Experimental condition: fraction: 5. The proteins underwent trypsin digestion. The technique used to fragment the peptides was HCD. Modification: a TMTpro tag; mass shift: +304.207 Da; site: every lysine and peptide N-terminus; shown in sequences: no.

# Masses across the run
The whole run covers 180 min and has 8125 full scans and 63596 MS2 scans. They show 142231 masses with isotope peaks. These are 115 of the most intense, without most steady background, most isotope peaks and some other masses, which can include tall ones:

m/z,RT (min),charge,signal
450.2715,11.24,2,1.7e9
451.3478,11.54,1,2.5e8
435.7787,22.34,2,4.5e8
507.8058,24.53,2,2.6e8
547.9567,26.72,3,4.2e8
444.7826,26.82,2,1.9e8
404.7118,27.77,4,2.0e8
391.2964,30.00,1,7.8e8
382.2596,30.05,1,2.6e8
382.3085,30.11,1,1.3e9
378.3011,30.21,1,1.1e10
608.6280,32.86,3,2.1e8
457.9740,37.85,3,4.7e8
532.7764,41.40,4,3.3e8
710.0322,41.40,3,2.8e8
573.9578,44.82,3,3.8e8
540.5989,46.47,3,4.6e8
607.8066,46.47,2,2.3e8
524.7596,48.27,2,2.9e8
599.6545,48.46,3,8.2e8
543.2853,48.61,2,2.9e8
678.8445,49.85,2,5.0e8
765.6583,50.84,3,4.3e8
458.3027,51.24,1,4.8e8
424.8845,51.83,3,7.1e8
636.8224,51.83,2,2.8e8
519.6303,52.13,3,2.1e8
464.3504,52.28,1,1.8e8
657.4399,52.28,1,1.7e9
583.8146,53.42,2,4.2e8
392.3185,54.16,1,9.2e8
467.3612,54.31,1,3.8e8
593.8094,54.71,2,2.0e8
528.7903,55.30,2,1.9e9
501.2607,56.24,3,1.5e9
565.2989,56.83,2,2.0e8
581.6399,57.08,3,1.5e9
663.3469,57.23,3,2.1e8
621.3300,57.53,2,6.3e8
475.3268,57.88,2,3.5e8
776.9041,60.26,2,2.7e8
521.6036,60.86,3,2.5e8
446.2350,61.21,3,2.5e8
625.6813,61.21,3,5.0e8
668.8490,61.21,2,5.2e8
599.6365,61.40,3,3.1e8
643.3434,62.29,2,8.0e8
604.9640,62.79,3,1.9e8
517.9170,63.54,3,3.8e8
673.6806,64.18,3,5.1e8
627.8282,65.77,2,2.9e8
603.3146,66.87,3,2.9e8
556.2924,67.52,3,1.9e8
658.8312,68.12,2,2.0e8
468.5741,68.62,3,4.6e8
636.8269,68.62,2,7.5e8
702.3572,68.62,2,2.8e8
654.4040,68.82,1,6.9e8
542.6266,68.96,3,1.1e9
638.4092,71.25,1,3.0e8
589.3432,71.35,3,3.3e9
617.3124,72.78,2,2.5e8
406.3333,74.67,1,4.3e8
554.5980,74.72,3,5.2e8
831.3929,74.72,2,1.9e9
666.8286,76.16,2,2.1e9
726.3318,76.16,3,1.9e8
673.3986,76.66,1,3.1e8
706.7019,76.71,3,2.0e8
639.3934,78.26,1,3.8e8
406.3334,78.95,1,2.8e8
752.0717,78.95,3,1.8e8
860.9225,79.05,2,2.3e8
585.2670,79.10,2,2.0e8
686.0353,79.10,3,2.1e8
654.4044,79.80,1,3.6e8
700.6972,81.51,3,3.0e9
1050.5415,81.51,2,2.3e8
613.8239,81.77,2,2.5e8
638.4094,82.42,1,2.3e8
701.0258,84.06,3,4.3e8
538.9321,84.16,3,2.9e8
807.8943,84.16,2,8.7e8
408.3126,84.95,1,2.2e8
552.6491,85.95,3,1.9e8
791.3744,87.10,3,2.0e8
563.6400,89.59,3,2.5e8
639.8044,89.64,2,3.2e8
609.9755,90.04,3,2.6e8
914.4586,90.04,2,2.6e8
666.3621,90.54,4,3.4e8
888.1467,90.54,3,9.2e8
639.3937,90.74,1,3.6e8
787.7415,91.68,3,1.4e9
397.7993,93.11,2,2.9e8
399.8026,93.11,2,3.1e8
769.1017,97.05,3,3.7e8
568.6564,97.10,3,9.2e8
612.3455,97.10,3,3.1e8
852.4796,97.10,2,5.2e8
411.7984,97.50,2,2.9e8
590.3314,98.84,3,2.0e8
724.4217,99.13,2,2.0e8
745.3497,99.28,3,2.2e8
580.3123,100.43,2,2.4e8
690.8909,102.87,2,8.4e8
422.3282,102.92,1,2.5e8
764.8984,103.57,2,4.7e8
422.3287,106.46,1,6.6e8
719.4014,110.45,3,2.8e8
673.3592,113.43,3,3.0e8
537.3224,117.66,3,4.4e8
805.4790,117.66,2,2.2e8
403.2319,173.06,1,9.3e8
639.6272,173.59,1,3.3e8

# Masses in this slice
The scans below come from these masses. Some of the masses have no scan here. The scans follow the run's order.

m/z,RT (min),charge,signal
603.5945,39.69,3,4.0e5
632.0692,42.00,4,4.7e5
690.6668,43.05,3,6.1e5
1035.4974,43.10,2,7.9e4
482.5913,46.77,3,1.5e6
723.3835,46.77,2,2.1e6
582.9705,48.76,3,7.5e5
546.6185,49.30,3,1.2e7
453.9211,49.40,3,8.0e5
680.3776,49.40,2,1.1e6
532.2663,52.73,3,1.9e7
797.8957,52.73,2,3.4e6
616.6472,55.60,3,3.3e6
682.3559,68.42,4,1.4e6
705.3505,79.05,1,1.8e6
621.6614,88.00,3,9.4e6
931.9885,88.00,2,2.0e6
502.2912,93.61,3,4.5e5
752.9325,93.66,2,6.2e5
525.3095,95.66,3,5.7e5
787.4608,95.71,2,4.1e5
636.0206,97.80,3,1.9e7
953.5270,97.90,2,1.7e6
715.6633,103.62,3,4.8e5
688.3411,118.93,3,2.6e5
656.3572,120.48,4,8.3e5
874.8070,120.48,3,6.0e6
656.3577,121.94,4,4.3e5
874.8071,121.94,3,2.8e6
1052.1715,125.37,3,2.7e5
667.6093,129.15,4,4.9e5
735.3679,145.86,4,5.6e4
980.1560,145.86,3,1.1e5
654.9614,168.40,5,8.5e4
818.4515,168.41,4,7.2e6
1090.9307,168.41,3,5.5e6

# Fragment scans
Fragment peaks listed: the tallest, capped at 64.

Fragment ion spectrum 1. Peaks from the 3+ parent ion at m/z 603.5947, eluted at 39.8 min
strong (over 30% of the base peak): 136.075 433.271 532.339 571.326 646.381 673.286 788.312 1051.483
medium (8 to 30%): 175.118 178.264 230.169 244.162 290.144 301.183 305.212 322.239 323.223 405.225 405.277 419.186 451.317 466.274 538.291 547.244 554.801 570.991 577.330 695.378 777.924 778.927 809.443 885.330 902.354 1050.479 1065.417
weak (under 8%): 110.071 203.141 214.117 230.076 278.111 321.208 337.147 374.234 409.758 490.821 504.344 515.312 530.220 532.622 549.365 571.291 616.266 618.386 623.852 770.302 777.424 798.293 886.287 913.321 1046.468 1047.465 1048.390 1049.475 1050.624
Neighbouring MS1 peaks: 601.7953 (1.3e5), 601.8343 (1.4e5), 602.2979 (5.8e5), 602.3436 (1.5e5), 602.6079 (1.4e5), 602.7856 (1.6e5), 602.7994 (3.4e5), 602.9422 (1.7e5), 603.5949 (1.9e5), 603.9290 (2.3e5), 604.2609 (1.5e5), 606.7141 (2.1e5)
Interpretation: QVNYNDGS[+79.9663]QEDR
Certainty: high
Assignments: 136.075: imm Y | 175.118: y1+ | 214.117: int(VN) | 230.076: int(ND) | 278.111: int(NY) | 290.144: y2+ | 305.212: whole tag | 337.147: y6-H3PO4++ | 405.277: a1+ | 419.186: y3+ | 433.271: b1+ | 504.344: a2+ | 515.312: b2-NH3+ | 530.220: y4-NH3+ | 532.339: b2+ | 547.244: y4+ | 616.266: y5-H3PO4+ | 618.386: a3+ | 646.381: b3+ | 673.286: y6-H3PO4+ | 788.312: y7-H3PO4+ | 809.443: b4+ | 886.287: y7+ | 902.354: y8-H3PO4+ | 1065.417: y9-H3PO4+

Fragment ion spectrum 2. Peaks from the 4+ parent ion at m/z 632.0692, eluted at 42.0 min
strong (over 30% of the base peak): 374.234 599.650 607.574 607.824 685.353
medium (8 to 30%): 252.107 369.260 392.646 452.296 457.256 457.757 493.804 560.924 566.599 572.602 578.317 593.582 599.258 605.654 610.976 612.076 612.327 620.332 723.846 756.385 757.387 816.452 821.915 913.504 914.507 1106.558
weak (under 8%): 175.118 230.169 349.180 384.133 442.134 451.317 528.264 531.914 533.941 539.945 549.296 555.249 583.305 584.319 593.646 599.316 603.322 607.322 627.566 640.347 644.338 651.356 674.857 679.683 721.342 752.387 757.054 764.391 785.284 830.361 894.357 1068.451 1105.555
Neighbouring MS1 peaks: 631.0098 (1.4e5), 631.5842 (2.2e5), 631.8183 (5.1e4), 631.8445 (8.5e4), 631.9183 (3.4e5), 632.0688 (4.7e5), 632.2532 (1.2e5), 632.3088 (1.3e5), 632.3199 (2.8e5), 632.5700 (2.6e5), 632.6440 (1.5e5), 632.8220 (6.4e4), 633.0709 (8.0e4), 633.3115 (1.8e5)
Interpretation: S[+79.9663]PGTRPEDEADGKPPQR
Certainty: very low
Assignments: 175.118: y1+ | 493.804: y6++ | 578.317: y8-NH3++ | 607.574: precursor-H3PO4++++ | 607.824: precursor-H3PO4++++ isotope | 627.566: precursor-H2O++++ | 651.356: y9++ | 685.353: y16+++ | 721.342: b11-H3PO4++ | 764.391: y11-H2O++ | 821.915: y12++

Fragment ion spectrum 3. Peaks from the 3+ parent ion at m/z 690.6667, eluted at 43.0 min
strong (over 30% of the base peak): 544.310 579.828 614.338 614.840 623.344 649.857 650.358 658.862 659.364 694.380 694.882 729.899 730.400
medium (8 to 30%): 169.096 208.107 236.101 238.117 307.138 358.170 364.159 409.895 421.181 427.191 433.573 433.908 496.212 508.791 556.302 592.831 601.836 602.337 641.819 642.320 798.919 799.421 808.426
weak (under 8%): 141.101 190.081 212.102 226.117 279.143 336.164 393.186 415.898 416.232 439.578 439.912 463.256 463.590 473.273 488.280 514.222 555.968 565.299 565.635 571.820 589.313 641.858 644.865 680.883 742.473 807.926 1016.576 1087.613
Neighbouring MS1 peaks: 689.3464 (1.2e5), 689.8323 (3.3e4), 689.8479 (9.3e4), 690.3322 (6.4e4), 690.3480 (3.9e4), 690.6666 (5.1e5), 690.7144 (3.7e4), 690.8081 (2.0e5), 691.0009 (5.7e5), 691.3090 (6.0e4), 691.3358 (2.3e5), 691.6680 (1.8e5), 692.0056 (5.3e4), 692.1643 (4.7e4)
Interpretation: RPAASSAAAASAAASS[+79.9663]PAGGG
Certainty: fairly high
Other possibilities: RPAASSAAAASAAAS[+79.9663]SPAGGG (very low)
Assignments for the first candidate: 141.101: int(PA-CO) | 169.096: int(PA) | 190.081: y3+ | 226.117: int(PAG) | 358.170: y5+ | 427.191: y6-H3PO4+ | 473.273: b7++ | 508.791: b8++ | 514.222: y7-H3PO4+ | 544.310: b9++ | 579.828: b10++ | 614.338: b11-H2O++ | 614.840: b11-H2O++ isotope | 623.344: b11++ | 649.857: b12-H2O++ | 650.358: b12-H2O++ isotope | 658.862: b12++ | 659.364: b12++ isotope | 694.380: b13++ | 694.882: b13++ isotope | 729.899: b14++ | 730.400: b14++ isotope | 807.926: b16-H3PO4++ | 1016.576: b8+ | 1087.613: b9+

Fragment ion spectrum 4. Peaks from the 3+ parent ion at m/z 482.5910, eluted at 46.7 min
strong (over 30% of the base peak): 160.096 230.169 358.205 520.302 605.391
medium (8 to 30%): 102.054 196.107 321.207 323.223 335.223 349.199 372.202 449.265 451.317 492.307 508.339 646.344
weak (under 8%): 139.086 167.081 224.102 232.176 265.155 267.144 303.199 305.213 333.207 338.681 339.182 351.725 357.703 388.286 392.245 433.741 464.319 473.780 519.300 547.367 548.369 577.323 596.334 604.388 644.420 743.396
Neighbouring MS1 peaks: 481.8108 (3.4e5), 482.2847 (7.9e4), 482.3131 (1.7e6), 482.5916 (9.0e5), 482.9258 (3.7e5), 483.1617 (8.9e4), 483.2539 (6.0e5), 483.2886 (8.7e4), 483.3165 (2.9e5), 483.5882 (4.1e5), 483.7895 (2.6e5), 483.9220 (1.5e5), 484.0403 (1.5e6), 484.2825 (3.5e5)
Interpretation: SGAGS[+79.9663]PPGK
Certainty: high
Assignments: 303.199: y3++ | 305.213: whole tag | 351.725: y4++ | 392.245: b1+ | 449.265: b2+ | 451.317: y1+ | 492.307: a3+ | 508.339: y2+ | 520.302: b3+ | 577.323: b4+ | 605.391: y3+ | 646.344: b5-H3PO4+ | 743.396: b6-H3PO4+

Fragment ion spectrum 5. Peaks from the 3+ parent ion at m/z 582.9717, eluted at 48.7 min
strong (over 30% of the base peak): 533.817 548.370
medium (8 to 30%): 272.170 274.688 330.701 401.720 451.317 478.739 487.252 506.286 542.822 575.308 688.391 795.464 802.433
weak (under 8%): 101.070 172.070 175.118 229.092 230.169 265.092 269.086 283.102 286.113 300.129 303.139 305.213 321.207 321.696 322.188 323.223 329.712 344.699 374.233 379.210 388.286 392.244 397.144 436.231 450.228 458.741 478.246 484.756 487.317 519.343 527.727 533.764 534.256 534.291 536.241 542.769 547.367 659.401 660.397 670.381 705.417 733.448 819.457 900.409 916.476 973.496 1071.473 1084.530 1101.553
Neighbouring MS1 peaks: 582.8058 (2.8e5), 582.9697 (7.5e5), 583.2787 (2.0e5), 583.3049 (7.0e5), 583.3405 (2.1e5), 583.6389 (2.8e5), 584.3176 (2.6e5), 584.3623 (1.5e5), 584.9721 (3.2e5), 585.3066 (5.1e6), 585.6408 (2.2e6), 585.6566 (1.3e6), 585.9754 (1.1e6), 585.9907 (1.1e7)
Interpretation: SNS[+79.9663]LNNGQPK
Certainty: high
Assignments: 101.070: imm Q | 172.070: int(NG) | 229.092: int(NN) | 274.688: y2++ | 286.113: int(NNG) | 300.129: int(NGQ) | 305.213: whole tag | 392.244: b1+ | 451.317: y1+ | 506.286: b2+ | 548.370: y2+ | 575.308: b3-H3PO4+ | 659.401: y3-NH3+ | 688.391: b4-H3PO4+ | 733.448: y4+ | 802.433: b5-H3PO4+ | 900.409: b5+ | 916.476: b6-H3PO4+ | 973.496: b7-H3PO4+ | 1071.473: b7+ | 1101.553: b8-H3PO4+

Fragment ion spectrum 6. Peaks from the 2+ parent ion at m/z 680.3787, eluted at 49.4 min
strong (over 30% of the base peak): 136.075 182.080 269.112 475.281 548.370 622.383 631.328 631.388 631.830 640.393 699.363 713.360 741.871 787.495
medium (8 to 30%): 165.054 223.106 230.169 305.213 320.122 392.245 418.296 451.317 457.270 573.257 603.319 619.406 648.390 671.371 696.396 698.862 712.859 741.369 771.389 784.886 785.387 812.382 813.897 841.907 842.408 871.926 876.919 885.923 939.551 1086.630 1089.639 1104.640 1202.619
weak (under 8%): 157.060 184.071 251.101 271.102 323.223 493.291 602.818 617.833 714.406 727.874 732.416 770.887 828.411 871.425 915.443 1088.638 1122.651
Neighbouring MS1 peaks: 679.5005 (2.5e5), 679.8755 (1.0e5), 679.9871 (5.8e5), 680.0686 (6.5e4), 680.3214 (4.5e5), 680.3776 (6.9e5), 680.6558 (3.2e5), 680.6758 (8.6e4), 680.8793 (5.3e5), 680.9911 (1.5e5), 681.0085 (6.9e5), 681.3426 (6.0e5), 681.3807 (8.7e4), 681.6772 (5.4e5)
Interpretation: ST[+79.9663]PAAPK
Certainty: high
Assignments: 305.213: whole tag | 392.245: b1+ | 451.317: y1+ | 475.281: b2-H3PO4+ | 548.370: y2+ | 573.257: b2+ | 619.406: y3+ | 631.388: precursor-H3PO4++ | 671.371: precursor-H2O++ | 714.406: b5-H3PO4+ | 787.495: y5+ | 812.382: b5+

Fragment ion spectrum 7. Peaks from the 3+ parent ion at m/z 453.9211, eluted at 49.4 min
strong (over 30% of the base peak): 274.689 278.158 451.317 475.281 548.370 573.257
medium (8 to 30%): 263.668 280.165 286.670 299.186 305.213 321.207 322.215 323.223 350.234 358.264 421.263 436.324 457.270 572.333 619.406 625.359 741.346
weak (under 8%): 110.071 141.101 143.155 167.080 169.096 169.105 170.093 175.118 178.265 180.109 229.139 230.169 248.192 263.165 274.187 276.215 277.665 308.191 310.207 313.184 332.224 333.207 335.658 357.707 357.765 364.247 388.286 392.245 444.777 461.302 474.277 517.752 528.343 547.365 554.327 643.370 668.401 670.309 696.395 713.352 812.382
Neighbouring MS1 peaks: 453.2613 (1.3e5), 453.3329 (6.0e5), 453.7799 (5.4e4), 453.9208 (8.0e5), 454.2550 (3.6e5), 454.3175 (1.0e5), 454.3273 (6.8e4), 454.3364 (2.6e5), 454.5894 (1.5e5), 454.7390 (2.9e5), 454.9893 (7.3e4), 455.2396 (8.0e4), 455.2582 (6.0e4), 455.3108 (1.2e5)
Same neutral mass as scan 6, in a different charge state and at about the same time. Recurring here: that scan's b1+, b2+, b5+, y1+, y2+ and y3+.
Interpretation: ST[+79.9663]PAAPK
Certainty: high
Assignments: 141.101: int(PA-CO) | 169.096: int(PA) | 274.689: y2++ | 305.213: whole tag | 310.207: y3++ | 364.247: a1+ | 392.245: b1+ | 421.263: precursor-H3PO4+++ | 451.317: y1+ | 475.281: b2-H3PO4+ | 548.370: y2+ | 572.333: b3-H3PO4+ | 573.257: b2+ | 619.406: y3+ | 643.370: b4-H3PO4+ | 670.309: b3+ | 713.352: a4+ | 741.346: b4+ | 812.382: b5+

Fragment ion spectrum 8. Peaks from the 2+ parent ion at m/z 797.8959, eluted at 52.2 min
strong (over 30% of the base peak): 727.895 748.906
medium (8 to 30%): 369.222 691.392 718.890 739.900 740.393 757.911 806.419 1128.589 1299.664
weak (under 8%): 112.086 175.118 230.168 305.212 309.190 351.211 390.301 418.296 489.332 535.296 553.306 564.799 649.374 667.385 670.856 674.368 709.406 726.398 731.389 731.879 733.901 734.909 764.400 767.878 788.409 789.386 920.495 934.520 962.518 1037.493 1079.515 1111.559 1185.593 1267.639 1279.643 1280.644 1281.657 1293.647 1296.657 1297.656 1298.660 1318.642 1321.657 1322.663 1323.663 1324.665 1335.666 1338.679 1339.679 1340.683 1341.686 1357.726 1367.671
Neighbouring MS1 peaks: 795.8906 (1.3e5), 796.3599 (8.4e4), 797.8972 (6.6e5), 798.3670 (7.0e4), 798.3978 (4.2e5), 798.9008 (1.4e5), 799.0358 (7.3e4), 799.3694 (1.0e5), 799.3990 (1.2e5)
Interpretation: LASDDRPS[+79.9663]PPR
Certainty: high
Assignments: 112.086: imm R-NH3 | 175.118: y1+ | 305.212: whole tag | 351.211: y3-H2O+ | 369.222: y3+ | 390.301: a1+ | 418.296: b1+ | 489.332: b2+ | 535.296: y5-H3PO4+ | 564.799: b8-H3PO4++ | 691.392: b4+ | 748.906: precursor-H3PO4++ | 788.409: b5-H2O+ | 806.419: b5+ | 934.520: a6+ | 962.518: b6+ | 1079.515: y10-H3PO4+ | 1128.589: b8-H3PO4+

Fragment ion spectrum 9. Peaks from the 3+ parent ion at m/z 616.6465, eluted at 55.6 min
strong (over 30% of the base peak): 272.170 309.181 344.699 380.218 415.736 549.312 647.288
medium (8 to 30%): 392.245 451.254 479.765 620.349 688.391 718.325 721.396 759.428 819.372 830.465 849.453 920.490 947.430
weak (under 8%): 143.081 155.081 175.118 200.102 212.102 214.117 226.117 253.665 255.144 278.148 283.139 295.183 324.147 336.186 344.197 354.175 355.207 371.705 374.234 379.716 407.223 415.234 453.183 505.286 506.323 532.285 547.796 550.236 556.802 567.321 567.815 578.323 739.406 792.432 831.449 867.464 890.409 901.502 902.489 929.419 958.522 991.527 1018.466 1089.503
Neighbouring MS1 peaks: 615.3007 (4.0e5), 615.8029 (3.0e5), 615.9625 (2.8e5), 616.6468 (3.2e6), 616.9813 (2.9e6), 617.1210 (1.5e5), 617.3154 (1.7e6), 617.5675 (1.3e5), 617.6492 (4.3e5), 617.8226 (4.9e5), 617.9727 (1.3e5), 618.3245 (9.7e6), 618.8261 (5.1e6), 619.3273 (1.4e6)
Interpretation: SPQAAAAGATAPPT[+79.9663]PR
Certainty: high
Assignments: 143.081: int(AA) | 175.118: y1+ | 200.102: int(QA) | 214.117: int(AAA) | 226.117: int(PQ) | 255.144: y2-NH3+ | 272.170: y2+ | 324.147: y5++ | 355.207: y3-H3PO4+ | 392.245: b1+ | 453.183: y3+ | 549.312: y5-H3PO4+ | 550.236: y4+ | 620.349: y6-H3PO4+ | 647.288: y5+ | 688.391: b4+ | 718.325: y6+ | 721.396: y7-H3PO4+ | 759.428: b5+ | 792.432: y8-H3PO4+ | 819.372: y7+ | 830.465: b6+ | 849.453: y9-H3PO4+ | 890.409: y8+ | 901.502: b7+ | 920.490: y10-H3PO4+ | 929.419: y9-H2O+ | 947.430: y9+ | 958.522: b8+ | 991.527: y11-H3PO4+ | 1018.466: y10+ | 1089.503: y11+

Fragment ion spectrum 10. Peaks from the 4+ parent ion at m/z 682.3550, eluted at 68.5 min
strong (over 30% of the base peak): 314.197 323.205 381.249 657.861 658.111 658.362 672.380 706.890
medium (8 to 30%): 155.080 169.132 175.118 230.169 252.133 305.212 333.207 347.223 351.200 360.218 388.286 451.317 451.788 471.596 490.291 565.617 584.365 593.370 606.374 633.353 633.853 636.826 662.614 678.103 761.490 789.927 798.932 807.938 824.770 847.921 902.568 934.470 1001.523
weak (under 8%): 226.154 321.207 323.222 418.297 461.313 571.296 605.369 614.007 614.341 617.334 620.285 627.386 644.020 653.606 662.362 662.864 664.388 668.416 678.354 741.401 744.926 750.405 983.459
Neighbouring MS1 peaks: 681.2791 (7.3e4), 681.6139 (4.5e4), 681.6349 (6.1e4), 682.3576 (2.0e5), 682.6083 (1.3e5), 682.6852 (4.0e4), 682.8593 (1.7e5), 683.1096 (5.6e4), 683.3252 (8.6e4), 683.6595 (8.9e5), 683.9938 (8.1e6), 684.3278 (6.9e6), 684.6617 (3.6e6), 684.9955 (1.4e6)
Interpretation: RPS[+79.9663]PSGASDLQLQEDPGKR
Certainty: low
Assignments: 175.118: y1+ | 305.212: whole tag | 314.197: b3-H3PO4++ | 381.249: y4++ | 461.313: b1+ | 571.296: b9-H3PO4++ | 620.285: b9++ | 627.386: b3-H3PO4+ | 657.861: precursor-H3PO4++++ | 658.111: precursor-H3PO4++++ isotope | 658.362: precursor-H3PO4++++ 2nd isotope | 678.103: precursor-NH3++++ | 678.354: precursor-NH3++++ isotope | 761.490: y4+ | 934.470: b15-H3PO4++ | 983.459: b15++ | 1001.523: y16++

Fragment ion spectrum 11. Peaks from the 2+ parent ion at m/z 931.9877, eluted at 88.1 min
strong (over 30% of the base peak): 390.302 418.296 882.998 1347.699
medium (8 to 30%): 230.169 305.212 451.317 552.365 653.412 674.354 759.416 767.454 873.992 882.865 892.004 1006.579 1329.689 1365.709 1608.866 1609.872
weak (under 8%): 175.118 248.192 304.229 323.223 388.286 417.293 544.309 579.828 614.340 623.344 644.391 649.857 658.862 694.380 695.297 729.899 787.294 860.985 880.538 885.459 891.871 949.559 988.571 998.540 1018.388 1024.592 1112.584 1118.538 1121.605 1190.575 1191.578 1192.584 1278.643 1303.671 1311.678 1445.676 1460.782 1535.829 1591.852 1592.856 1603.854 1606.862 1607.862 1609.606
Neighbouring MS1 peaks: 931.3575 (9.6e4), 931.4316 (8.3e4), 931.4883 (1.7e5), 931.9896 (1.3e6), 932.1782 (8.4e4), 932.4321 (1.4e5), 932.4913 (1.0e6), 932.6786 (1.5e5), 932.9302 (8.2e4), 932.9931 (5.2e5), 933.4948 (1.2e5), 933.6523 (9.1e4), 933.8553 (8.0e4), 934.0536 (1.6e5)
Interpretation: IPEDGS[+79.9663]LNTTK
Certainty: high
Assignments: 305.212: whole tag | 390.302: a1+ | 418.296: b1+ | 451.317: y1+ | 552.365: y2+ | 644.391: b3+ | 653.412: y3+ | 674.354: y10-H3PO4++ | 759.416: b4+ | 767.454: y4+ | 880.538: y5+ | 882.998: precursor-H3PO4++ | 885.459: b6-H3PO4+ | 949.559: y6-H3PO4+ | 998.540: b7-H3PO4+ | 1006.579: y7-H3PO4+ | 1112.584: b8-H3PO4+ | 1121.605: y8-H3PO4+ | 1347.699: y10-H3PO4+ | 1445.676: y10+

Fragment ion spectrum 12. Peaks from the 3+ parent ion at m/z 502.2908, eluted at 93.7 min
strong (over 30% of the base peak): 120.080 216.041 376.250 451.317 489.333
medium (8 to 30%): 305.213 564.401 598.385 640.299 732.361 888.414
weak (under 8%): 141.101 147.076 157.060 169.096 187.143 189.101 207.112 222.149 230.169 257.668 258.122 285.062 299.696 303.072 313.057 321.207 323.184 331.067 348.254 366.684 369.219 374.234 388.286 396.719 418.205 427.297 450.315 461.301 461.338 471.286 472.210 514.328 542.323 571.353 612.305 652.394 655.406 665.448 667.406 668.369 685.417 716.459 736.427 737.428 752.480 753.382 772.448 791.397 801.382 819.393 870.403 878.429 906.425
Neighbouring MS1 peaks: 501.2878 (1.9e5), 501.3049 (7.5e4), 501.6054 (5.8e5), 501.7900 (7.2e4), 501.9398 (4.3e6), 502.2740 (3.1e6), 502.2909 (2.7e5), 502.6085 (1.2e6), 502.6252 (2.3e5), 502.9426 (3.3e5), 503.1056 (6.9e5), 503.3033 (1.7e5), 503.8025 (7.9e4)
Interpretation: S[+79.9663]PALSTLK
Certainty: high
Assignments: 305.213: whole tag | 451.317: y1+ | 471.286: b2-H3PO4+ | 472.210: b1+ | 542.323: b3-H3PO4+ | 564.401: y2+ | 612.305: a3+ | 640.299: b3+ | 655.406: b4-H3PO4+ | 665.448: y3+ | 752.480: y4+ | 753.382: b4+

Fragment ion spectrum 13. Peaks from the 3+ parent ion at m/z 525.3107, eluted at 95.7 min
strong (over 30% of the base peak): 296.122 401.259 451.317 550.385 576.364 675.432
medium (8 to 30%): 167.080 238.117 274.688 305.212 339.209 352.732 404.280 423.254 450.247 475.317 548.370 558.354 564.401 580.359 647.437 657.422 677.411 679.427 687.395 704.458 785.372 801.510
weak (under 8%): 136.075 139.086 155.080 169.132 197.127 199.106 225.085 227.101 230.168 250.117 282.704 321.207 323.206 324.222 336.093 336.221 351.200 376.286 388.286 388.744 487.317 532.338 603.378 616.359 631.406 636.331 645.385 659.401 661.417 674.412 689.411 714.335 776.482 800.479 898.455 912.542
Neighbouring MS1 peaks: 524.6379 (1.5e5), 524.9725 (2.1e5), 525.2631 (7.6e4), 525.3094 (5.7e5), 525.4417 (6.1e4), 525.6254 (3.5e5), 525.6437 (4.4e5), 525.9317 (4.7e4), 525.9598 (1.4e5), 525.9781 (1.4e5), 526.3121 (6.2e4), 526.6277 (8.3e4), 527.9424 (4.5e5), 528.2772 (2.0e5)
Interpretation: VATVPGT[+79.9663]LK
Certainty: high
Assignments: 155.080: int(PG) | 169.132: int(VP-CO) | 197.127: int(VP) | 282.704: y2++ | 305.212: whole tag | 324.222: y3-H3PO4++ | 336.093: int(PGT[+79.9663]) | 352.732: y4-H3PO4++ | 376.286: a1+ | 401.259: y5-H3PO4++ | 404.280: b1+ | 450.247: y5++ | 451.317: y1+ | 475.317: b2+ | 548.370: a3+ | 558.354: b3-H2O+ | 564.401: y2+ | 576.364: b3+ | 647.437: y3-H3PO4+ | 657.422: b4-H2O+ | 675.432: b4+ | 704.458: y4-H3PO4+ | 801.510: y5-H3PO4+ | 912.542: b7-H3PO4+

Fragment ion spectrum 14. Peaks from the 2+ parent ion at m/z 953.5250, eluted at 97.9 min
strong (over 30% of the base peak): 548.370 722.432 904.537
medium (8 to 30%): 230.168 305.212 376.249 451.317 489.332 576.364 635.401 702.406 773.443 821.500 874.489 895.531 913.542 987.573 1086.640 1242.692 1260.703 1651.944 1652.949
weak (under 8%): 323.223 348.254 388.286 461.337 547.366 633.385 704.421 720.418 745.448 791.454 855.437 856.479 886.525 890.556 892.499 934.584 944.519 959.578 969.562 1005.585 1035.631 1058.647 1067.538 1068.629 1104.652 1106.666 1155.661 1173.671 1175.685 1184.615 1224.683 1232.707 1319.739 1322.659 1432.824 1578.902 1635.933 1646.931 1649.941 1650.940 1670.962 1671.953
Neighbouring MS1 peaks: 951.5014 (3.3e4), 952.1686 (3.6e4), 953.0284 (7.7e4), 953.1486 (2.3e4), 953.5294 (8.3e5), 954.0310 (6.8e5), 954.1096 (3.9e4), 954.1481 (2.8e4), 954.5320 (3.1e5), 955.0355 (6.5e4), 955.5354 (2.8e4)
Interpretation: ALSGS[+79.9663]ATLVSSPK
Certainty: fairly high
Assignments: 305.212: whole tag | 348.254: a1+ | 376.249: b1+ | 451.317: y1+ | 461.337: a2+ | 489.332: b2+ | 548.370: y2+ | 576.364: b3+ | 633.385: b4+ | 635.401: y3+ | 702.406: b5-H3PO4+ | 704.421: y4-H2O+ | 722.432: y4+ | 773.443: b6-H3PO4+ | 821.500: y5+ | 874.489: b7-H3PO4+ | 904.537: precursor-H3PO4++ | 934.584: y6+ | 944.519: precursor-H2O++ | 987.573: b8-H3PO4+ | 1035.631: y7+ | 1067.538: b8-H2O+ | 1086.640: b9-H3PO4+ | 1106.666: y8+ | 1173.671: b10-H3PO4+ | 1175.685: y9-H3PO4+ | 1184.615: b9+ | 1232.707: y10-H3PO4+ | 1260.703: b11-H3PO4+ | 1319.739: y11-H3PO4+ | 1432.824: y12-H3PO4+

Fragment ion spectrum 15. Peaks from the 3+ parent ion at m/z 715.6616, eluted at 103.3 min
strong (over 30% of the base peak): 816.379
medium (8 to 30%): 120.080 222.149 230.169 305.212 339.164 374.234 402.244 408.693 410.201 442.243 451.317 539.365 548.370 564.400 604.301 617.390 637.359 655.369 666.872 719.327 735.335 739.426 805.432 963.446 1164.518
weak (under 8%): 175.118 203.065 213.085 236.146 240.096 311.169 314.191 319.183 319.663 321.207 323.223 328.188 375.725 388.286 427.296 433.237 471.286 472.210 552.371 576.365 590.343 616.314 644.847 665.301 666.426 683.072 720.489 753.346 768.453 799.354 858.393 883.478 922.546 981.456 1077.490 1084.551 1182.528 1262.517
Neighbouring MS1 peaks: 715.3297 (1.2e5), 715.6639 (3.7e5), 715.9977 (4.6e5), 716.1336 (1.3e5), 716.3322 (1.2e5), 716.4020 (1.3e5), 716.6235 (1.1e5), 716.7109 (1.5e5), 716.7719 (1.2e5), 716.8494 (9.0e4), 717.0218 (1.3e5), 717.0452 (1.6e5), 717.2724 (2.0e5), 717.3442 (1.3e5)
Interpretation: S[+79.9663]PPSLDSNFPDSDLNR
Certainty: high
Assignments: 120.080: imm F | 175.118: y1+ | 203.065: int(DS) | 213.085: int(PD) | 305.212: whole tag | 402.244: y3+ | 408.693: y7++ | 471.286: b2-H3PO4+ | 472.210: b1+ | 604.301: y5+ | 655.369: b4-H3PO4+ | 719.327: y6+ | 735.335: b4-H2O+ | 753.346: b4+ | 768.453: b5-H3PO4+ | 799.354: y7-NH3+ | 816.379: y7+ | 883.478: b6-H3PO4+ | 963.446: y8+ | 981.456: b6+ | 1077.490: y9+ | 1084.551: b8-H3PO4+ | 1164.518: y10+ | 1182.528: b8+ | 1262.517: y11-NH3+

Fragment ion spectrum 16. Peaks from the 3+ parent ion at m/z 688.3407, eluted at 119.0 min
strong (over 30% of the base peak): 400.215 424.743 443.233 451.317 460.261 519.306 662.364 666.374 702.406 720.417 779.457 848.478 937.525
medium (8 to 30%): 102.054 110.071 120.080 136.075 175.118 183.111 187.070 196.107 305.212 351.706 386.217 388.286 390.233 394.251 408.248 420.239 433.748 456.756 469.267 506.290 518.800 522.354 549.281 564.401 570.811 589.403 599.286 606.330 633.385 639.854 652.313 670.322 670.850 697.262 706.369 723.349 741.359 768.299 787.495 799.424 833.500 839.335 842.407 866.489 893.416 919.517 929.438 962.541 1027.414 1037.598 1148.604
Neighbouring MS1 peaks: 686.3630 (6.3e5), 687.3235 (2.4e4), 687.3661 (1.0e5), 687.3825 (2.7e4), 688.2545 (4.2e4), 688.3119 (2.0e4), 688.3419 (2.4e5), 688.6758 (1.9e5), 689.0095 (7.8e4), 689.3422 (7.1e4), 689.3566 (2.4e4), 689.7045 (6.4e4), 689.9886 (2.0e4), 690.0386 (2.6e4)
Interpretation: DVFLSAVSTAASS[+79.9663]PGNR
Certainty: fairly high
Other possibilities: DVFLSAVSTAAS[+79.9663]SPGNR (very low)
Assignments for the first candidate: 120.080: imm F | 175.118: y1+ | 305.212: whole tag | 420.239: b1+ | 443.233: y4+ | 519.306: b2+ | 599.286: y6-H3PO4+ | 666.374: b3+ | 670.322: y7-H3PO4+ | 697.262: y6+ | 741.359: y8-H3PO4+ | 768.299: y7+ | 779.457: b4+ | 839.335: y8+ | 842.407: y9-H3PO4+ | 848.478: b5-H2O+ | 866.489: b5+ | 919.517: b6-H2O+ | 929.438: y10-H3PO4+ | 937.525: b6+ | 1027.414: y10+

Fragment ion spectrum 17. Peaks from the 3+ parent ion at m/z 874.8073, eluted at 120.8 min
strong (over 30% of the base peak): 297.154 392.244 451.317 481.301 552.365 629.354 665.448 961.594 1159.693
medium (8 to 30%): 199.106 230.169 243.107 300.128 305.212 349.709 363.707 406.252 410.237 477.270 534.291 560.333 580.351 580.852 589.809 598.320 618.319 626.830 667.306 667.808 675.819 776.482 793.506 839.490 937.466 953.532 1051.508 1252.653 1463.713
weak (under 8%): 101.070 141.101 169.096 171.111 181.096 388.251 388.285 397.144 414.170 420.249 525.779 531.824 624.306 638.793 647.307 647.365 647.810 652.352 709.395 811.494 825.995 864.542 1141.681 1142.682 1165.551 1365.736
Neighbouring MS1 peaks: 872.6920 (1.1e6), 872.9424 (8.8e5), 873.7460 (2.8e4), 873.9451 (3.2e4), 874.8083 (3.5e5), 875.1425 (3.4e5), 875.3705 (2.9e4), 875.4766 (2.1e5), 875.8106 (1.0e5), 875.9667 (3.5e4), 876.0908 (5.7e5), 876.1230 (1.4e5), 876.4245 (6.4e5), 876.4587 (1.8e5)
Interpretation: SPAS[+79.9663]PLNNQGIPTPAQLTK
Certainty: fairly high
Assignments: 101.070: imm Q | 141.101: int(PA-CO) | 169.096: int(PA) | 171.111: int(GI) | 181.096: int(PT-H2O) | 199.106: int(PT) | 243.107: int(NQ) | 297.154: int(PAQ) | 300.128: int(NQG) | 305.212: whole tag | 388.251: y4-H2O++ | 392.244: b1+ | 410.237: int(PAQL) | 414.170: int(NNQG) | 451.317: y1+ | 481.301: y6++ | 531.824: y7++ | 552.365: y2+ | 560.333: b3+ | 580.351: y8++ | 580.852: y8++ isotope | 624.306: int(PLNNQG) | 629.354: b4-H3PO4+ | 665.448: y3+ | 776.482: y4-NH3+ | 793.506: y4+ | 839.490: b6-H3PO4+ | 864.542: y5+ | 937.466: b6+ | 953.532: b7-H3PO4+ | 961.594: y6+ | 1051.508: b7+ | 1141.681: y8-H2O+ | 1142.682: y8-H2O+ isotope | 1159.693: y8+ | 1165.551: b8+ | 1252.653: b10-H3PO4+ | 1365.736: b11-H3PO4+ | 1463.713: b11+

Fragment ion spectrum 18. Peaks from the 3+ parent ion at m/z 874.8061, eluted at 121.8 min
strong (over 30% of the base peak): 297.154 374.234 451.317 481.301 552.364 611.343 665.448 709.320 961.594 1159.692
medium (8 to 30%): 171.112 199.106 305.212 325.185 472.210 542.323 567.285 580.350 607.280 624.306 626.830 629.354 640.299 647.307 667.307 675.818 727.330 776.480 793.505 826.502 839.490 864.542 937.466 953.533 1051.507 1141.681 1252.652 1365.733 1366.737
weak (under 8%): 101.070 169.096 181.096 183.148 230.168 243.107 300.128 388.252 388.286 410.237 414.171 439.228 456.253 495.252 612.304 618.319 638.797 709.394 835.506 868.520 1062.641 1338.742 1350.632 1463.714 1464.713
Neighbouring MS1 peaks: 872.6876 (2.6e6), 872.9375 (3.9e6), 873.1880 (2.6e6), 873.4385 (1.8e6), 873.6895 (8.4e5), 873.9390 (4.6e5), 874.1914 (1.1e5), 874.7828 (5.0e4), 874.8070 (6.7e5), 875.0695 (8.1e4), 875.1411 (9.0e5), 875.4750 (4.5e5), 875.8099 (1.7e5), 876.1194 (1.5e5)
The same precursor as scan 17. A modification may sit on another residue here, which would move the fragments between the two sites. Shared peaks include that scan's y2+, y3+, y4+, y5+, y6+, y6++, y8+ and y8++.
Interpretation: S[+79.9663]PASPLNNQGIPTPAQLTK
Certainty: high
Assignments: 101.070: imm Q | 169.096: int(PA) | 171.112: int(GI) | 181.096: int(PT-H2O) | 199.106: int(PT) | 243.107: int(NQ) | 297.154: int(PAQ) | 300.128: int(NQG) | 305.212: whole tag | 325.185: int(PLN) | 388.252: y4-H2O++ | 410.237: int(PAQL) | 414.171: int(NNQG) | 439.228: int(PLNN) | 451.317: y1+ | 472.210: b1+ | 481.301: y6++ | 495.252: int(PTPAQ) | 542.323: b3-H3PO4+ | 552.364: y2+ | 567.285: int(PLNNQ) | 580.350: y8++ | 612.304: a3+ | 624.306: int(PLNNQG) | 629.354: b4-H3PO4+ | 640.299: b3+ | 665.448: y3+ | 709.320: b4-H2O+ | 727.330: b4+ | 776.480: y4-NH3+ | 793.505: y4+ | 839.490: b6-H3PO4+ | 864.542: y5+ | 937.466: b6+ | 953.533: b7-H3PO4+ | 961.594: y6+ | 1051.507: b7+ | 1062.641: y7+ | 1141.681: y8-H2O+ | 1159.692: y8+ | 1252.652: b10-H3PO4+ | 1350.632: b10+ | 1365.733: b11-H3PO4+ | 1366.737: b11-H3PO4+ isotope | 1463.714: b11+ | 1464.713: b11+ isotope

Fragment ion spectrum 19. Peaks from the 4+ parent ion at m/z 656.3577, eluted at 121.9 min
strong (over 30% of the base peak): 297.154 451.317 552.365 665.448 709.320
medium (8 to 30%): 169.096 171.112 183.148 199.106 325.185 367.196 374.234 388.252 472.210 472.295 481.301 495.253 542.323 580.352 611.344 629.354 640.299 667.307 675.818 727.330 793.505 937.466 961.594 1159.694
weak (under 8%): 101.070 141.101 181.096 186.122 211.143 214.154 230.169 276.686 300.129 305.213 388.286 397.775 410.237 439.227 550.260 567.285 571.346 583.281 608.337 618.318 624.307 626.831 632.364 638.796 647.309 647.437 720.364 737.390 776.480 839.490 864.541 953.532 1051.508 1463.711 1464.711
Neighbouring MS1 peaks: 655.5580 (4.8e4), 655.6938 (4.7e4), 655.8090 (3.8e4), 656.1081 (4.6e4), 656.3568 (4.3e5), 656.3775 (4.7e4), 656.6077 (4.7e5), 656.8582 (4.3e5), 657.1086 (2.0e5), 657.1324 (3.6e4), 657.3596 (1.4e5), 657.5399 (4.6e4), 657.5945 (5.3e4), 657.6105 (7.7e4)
Same neutral mass as scan 17, in a different charge state. A modification may sit on another residue here, which would move the fragments between the two sites. The peaks in common include that scan's y2+, y3+, y4+, y5+, y6+, y6++, y8+ and y8++.
Interpretation: S[+79.9663]PASPLNNQGIPTPAQLTK
Certainty: high
Assignments: 101.070: imm Q | 141.101: int(PA-CO) | 169.096: int(PA) | 171.112: int(GI) | 181.096: int(PT-H2O) | 183.148: int(PL-CO) | 199.106: int(PT) | 211.143: int(PL) | 276.686: y2++ | 297.154: int(PAQ) | 300.129: int(NQG) | 305.213: whole tag | 325.185: int(PLN) | 367.196: int(PTPA) | 388.252: y4-H2O++ | 410.237: int(PAQL) | 439.227: int(PLNN) | 451.317: y1+ | 472.210: b1+ | 472.295: y6-H2O++ | 481.301: y6++ | 495.253: int(PTPAQ) | 542.323: b3-H3PO4+ | 552.365: y2+ | 567.285: int(PLNNQ) | 571.346: y8-H2O++ | 580.352: y8++ | 608.337: int(PTPAQL) | 624.307: int(PLNNQG) | 629.354: b4-H3PO4+ | 640.299: b3+ | 647.437: y3-H2O+ | 665.448: y3+ | 709.320: b4-H2O+ | 727.330: b4+ | 776.480: y4-NH3+ | 793.505: y4+ | 839.490: b6-H3PO4+ | 864.541: y5+ | 937.466: b6+ | 953.532: b7-H3PO4+ | 961.594: y6+ | 1051.508: b7+ | 1159.694: y8+ | 1463.711: b11+ | 1464.711: b11+ isotope

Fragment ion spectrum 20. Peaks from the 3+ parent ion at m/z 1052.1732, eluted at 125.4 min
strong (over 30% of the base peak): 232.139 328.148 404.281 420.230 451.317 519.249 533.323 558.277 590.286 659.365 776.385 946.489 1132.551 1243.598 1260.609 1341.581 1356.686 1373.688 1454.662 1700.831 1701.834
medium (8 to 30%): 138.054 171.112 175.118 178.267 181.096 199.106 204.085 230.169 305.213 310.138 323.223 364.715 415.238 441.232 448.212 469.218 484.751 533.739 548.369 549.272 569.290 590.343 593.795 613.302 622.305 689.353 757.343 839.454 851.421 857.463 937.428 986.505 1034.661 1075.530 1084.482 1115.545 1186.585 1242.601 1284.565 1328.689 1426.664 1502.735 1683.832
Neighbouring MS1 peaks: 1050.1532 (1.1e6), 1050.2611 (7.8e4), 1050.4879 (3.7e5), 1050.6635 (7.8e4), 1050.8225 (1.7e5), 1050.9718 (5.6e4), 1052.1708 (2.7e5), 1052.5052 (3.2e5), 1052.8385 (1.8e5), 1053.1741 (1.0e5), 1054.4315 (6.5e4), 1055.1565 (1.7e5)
Interpretation: VEGS[+79.9663]PTEEAGLPTELQGEGLSVAASEGR
Certainty: high
Assignments: 171.112: int(GL) | 175.118: y1+ | 181.096: y3++ | 199.106: int(PT) | 232.139: y2+ | 305.213: whole tag | 310.138: int(PTE-H2O) | 328.148: int(PTE) | 404.281: b1+ | 441.232: int(LPTE) | 448.212: y4+ | 519.249: y5+ | 533.323: b2+ | 569.290: int(PTELQ) | 590.286: y6+ | 590.343: b3+ | 659.365: b4-H3PO4+ | 689.353: y7+ | 757.343: b4+ | 776.385: y8+ | 857.463: b6-H3PO4+ | 937.428: b6-H2O+ | 946.489: y10+ | 986.505: b7-H3PO4+ | 1075.530: y11+ | 1084.482: b7+ | 1115.545: b8-H3PO4+ | 1132.551: y12+ | 1186.585: b9-H3PO4+ | 1242.601: y13-H2O+ | 1243.598: b10-H3PO4+ | 1260.609: y13+ | 1284.565: b9+ | 1341.581: b10+ | 1356.686: b11-H3PO4+ | 1373.688: y14+ | 1426.664: a11+ | 1454.662: b11+ | 1502.735: y15+ | 1683.832: b14-H3PO4+ | 1700.831: y17+ | 1701.834: y17+ isotope

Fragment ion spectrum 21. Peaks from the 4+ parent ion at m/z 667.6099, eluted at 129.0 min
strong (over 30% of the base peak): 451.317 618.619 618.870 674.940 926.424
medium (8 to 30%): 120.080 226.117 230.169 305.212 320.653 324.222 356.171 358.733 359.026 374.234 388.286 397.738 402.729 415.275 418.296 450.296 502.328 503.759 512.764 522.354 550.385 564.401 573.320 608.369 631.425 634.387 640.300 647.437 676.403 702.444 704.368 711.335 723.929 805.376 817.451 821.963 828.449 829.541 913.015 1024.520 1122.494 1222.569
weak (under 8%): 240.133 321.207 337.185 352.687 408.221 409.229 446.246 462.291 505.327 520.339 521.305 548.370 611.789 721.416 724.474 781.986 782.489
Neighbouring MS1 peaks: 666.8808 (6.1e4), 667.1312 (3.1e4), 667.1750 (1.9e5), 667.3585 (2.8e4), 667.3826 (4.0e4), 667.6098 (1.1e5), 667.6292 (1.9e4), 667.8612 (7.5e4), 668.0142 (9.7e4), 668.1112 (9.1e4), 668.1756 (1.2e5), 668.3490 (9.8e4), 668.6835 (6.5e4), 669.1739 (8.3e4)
Interpretation: ISFS[+79.9663]TSDVSKLS[+79.9663]PVK
Certainty: low
Other possibilities: ISFSTS[+79.9663]DVSKLS[+79.9663]PVK (very low); ISFST[+79.9663]SDVSKLS[+79.9663]PVK (very low)
Assignments for the first candidate: 120.080: imm F | 305.212: whole tag | 324.222: y3++ | 358.733: y4-H3PO4++ | 415.275: y5-H3PO4++ | 418.296: b1+ | 451.317: y1+ | 505.327: b2+ | 550.385: y2+ | 631.425: y6-H3PO4++ | 634.387: b3-H2O+ | 647.437: y3+ | 674.940: y7-H3PO4++ | 721.416: b4-H3PO4+ | 723.929: y7++ | 724.474: y8-H3PO4++ | 781.986: y9-H3PO4++ | 782.489: y9-H3PO4++ isotope | 821.963: b10-H3PO4++ | 829.541: y5-H3PO4+ | 1024.520: b7-H3PO4+ | 1122.494: b7+

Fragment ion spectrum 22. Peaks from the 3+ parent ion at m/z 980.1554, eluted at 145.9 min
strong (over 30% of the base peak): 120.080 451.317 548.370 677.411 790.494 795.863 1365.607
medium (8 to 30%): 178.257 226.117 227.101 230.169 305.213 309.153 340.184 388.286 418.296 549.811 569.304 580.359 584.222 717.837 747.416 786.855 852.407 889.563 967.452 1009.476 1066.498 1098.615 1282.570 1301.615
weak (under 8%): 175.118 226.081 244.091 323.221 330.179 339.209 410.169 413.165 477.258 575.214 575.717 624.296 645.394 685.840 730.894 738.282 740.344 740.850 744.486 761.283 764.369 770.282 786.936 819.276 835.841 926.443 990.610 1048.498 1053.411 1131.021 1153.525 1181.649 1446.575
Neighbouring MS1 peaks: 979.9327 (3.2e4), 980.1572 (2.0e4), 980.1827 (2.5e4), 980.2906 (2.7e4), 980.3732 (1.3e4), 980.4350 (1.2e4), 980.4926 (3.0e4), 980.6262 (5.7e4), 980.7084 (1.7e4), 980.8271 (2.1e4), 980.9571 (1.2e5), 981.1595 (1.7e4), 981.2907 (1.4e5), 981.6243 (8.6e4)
Interpretation: IEEAM[+15.9949]DGSET[+79.9663]PQLFTVLPEK
Certainty: high
Assignments: 120.080: imm F | 226.117: int(PQ) | 227.101: int(PE) | 305.213: whole tag | 339.209: y3++ | 340.184: int(LPE) | 418.296: b1+ | 451.317: y1+ | 580.359: y2+ | 677.411: y3+ | 747.416: b4+ | 790.494: y4+ | 889.563: y5+ | 990.610: y6+ | 1009.476: b6+ | 1066.498: b7+ | 1153.525: b8+ | 1282.570: b9+ | 1365.607: b10-H3PO4+

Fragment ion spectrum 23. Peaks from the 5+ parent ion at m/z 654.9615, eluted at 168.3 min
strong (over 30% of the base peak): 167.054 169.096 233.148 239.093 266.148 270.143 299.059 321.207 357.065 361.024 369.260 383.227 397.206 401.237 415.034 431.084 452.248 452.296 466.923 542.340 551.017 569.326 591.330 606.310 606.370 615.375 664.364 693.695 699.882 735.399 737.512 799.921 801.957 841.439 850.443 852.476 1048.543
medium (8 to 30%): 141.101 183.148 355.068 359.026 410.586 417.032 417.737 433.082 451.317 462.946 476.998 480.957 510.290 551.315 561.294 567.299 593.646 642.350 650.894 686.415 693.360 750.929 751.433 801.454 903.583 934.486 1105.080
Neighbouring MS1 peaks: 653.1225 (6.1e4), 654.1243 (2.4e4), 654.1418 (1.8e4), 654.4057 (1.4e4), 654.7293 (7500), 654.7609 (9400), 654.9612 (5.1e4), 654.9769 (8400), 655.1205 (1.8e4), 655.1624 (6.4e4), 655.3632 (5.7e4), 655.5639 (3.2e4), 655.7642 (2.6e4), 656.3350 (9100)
Interpretation: KPS[+79.9663]PTQAAETPALDLPLPSVPAPATL
Certainty: high
Assignments: 141.101: int(PA-CO) | 169.096: int(PA) | 233.148: y2+ | 266.148: int(PAP) | 270.143: int(TPA) | 369.260: b1++ | 383.227: y4-H2O+ | 397.206: int(PALD) | 401.237: y4+ | 452.248: int(PSVPA) | 452.296: b3-H3PO4++ | 510.290: int(PALDL) | 551.315: y6-H2O+ | 569.326: y6+ | 591.330: b5-H2O++ | 615.375: b6-H3PO4++ | 650.894: b7-H3PO4++ | 664.364: b6++ | 686.415: b8-H3PO4++ | 699.882: b7++ | 735.399: b8++ | 737.512: b1+ | 750.929: b9-H3PO4++ | 751.433: b9-H3PO4++ isotope | 799.921: b9++ | 801.454: b10-H3PO4++ | 801.957: b10-H3PO4++ isotope | 841.439: b10-H2O++ | 850.443: b10++ | 852.476: y9+ | 903.583: b3-H3PO4+ | 934.486: b12++ | 1048.543: b14++ | 1105.080: b15++

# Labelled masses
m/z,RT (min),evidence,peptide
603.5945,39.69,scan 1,QVNYNDGS[+79.9663]QEDR
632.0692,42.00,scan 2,S[+79.9663]PGTRPEDEADGKPPQR (only a guess)
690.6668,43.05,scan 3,RPAASSAAAASAAASS[+79.9663]PAGGG (site uncertain)
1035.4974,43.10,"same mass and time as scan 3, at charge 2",RPAASSAAAASAAASS[+79.9663]PAGGG (site uncertain)
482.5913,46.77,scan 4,SGAGS[+79.9663]PPGK
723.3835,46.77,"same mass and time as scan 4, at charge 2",SGAGS[+79.9663]PPGK
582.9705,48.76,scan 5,SNS[+79.9663]LNNGQPK
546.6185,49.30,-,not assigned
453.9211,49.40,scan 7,ST[+79.9663]PAAPK
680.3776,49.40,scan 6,ST[+79.9663]PAAPK
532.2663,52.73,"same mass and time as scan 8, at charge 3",LASDDRPS[+79.9663]PPR
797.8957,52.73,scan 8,LASDDRPS[+79.9663]PPR
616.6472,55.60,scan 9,SPQAAAAGATAPPT[+79.9663]PR
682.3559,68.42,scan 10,RPS[+79.9663]PSGASDLQLQEDPGKR (uncertain)
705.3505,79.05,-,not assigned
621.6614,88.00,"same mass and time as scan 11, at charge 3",IPEDGS[+79.9663]LNTTK
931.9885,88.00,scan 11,IPEDGS[+79.9663]LNTTK
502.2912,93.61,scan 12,S[+79.9663]PALSTLK
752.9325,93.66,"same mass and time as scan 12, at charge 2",S[+79.9663]PALSTLK
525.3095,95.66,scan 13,VATVPGT[+79.9663]LK
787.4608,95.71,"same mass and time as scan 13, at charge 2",VATVPGT[+79.9663]LK
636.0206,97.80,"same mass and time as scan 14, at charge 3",ALSGS[+79.9663]ATLVSSPK
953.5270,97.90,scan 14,ALSGS[+79.9663]ATLVSSPK
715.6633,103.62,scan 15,S[+79.9663]PPSLDSNFPDSDLNR
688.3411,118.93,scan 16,DVFLSAVSTAASS[+79.9663]PGNR (site uncertain)
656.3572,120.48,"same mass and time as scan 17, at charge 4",SPAS[+79.9663]PLNNQGIPTPAQLTK
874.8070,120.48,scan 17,SPAS[+79.9663]PLNNQGIPTPAQLTK
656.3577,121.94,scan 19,S[+79.9663]PASPLNNQGIPTPAQLTK
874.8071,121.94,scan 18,S[+79.9663]PASPLNNQGIPTPAQLTK
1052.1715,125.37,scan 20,VEGS[+79.9663]PTEEAGLPTELQGEGLSVAASEGR
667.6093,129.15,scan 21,ISFS[+79.9663]TSDVSKLS[+79.9663]PVK (site uncertain)
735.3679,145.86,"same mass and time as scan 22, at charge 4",IEEAM[+15.9949]DGSET[+79.9663]PQLFTVLPEK
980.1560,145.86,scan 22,IEEAM[+15.9949]DGSET[+79.9663]PQLFTVLPEK
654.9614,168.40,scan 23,KPS[+79.9663]PTQAAETPALDLPLPSVPAPATL
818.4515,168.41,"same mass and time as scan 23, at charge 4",KPS[+79.9663]PTQAAETPALDLPLPSVPAPATL
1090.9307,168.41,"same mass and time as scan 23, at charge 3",KPS[+79.9663]PTQAAETPALDLPLPSVPAPATL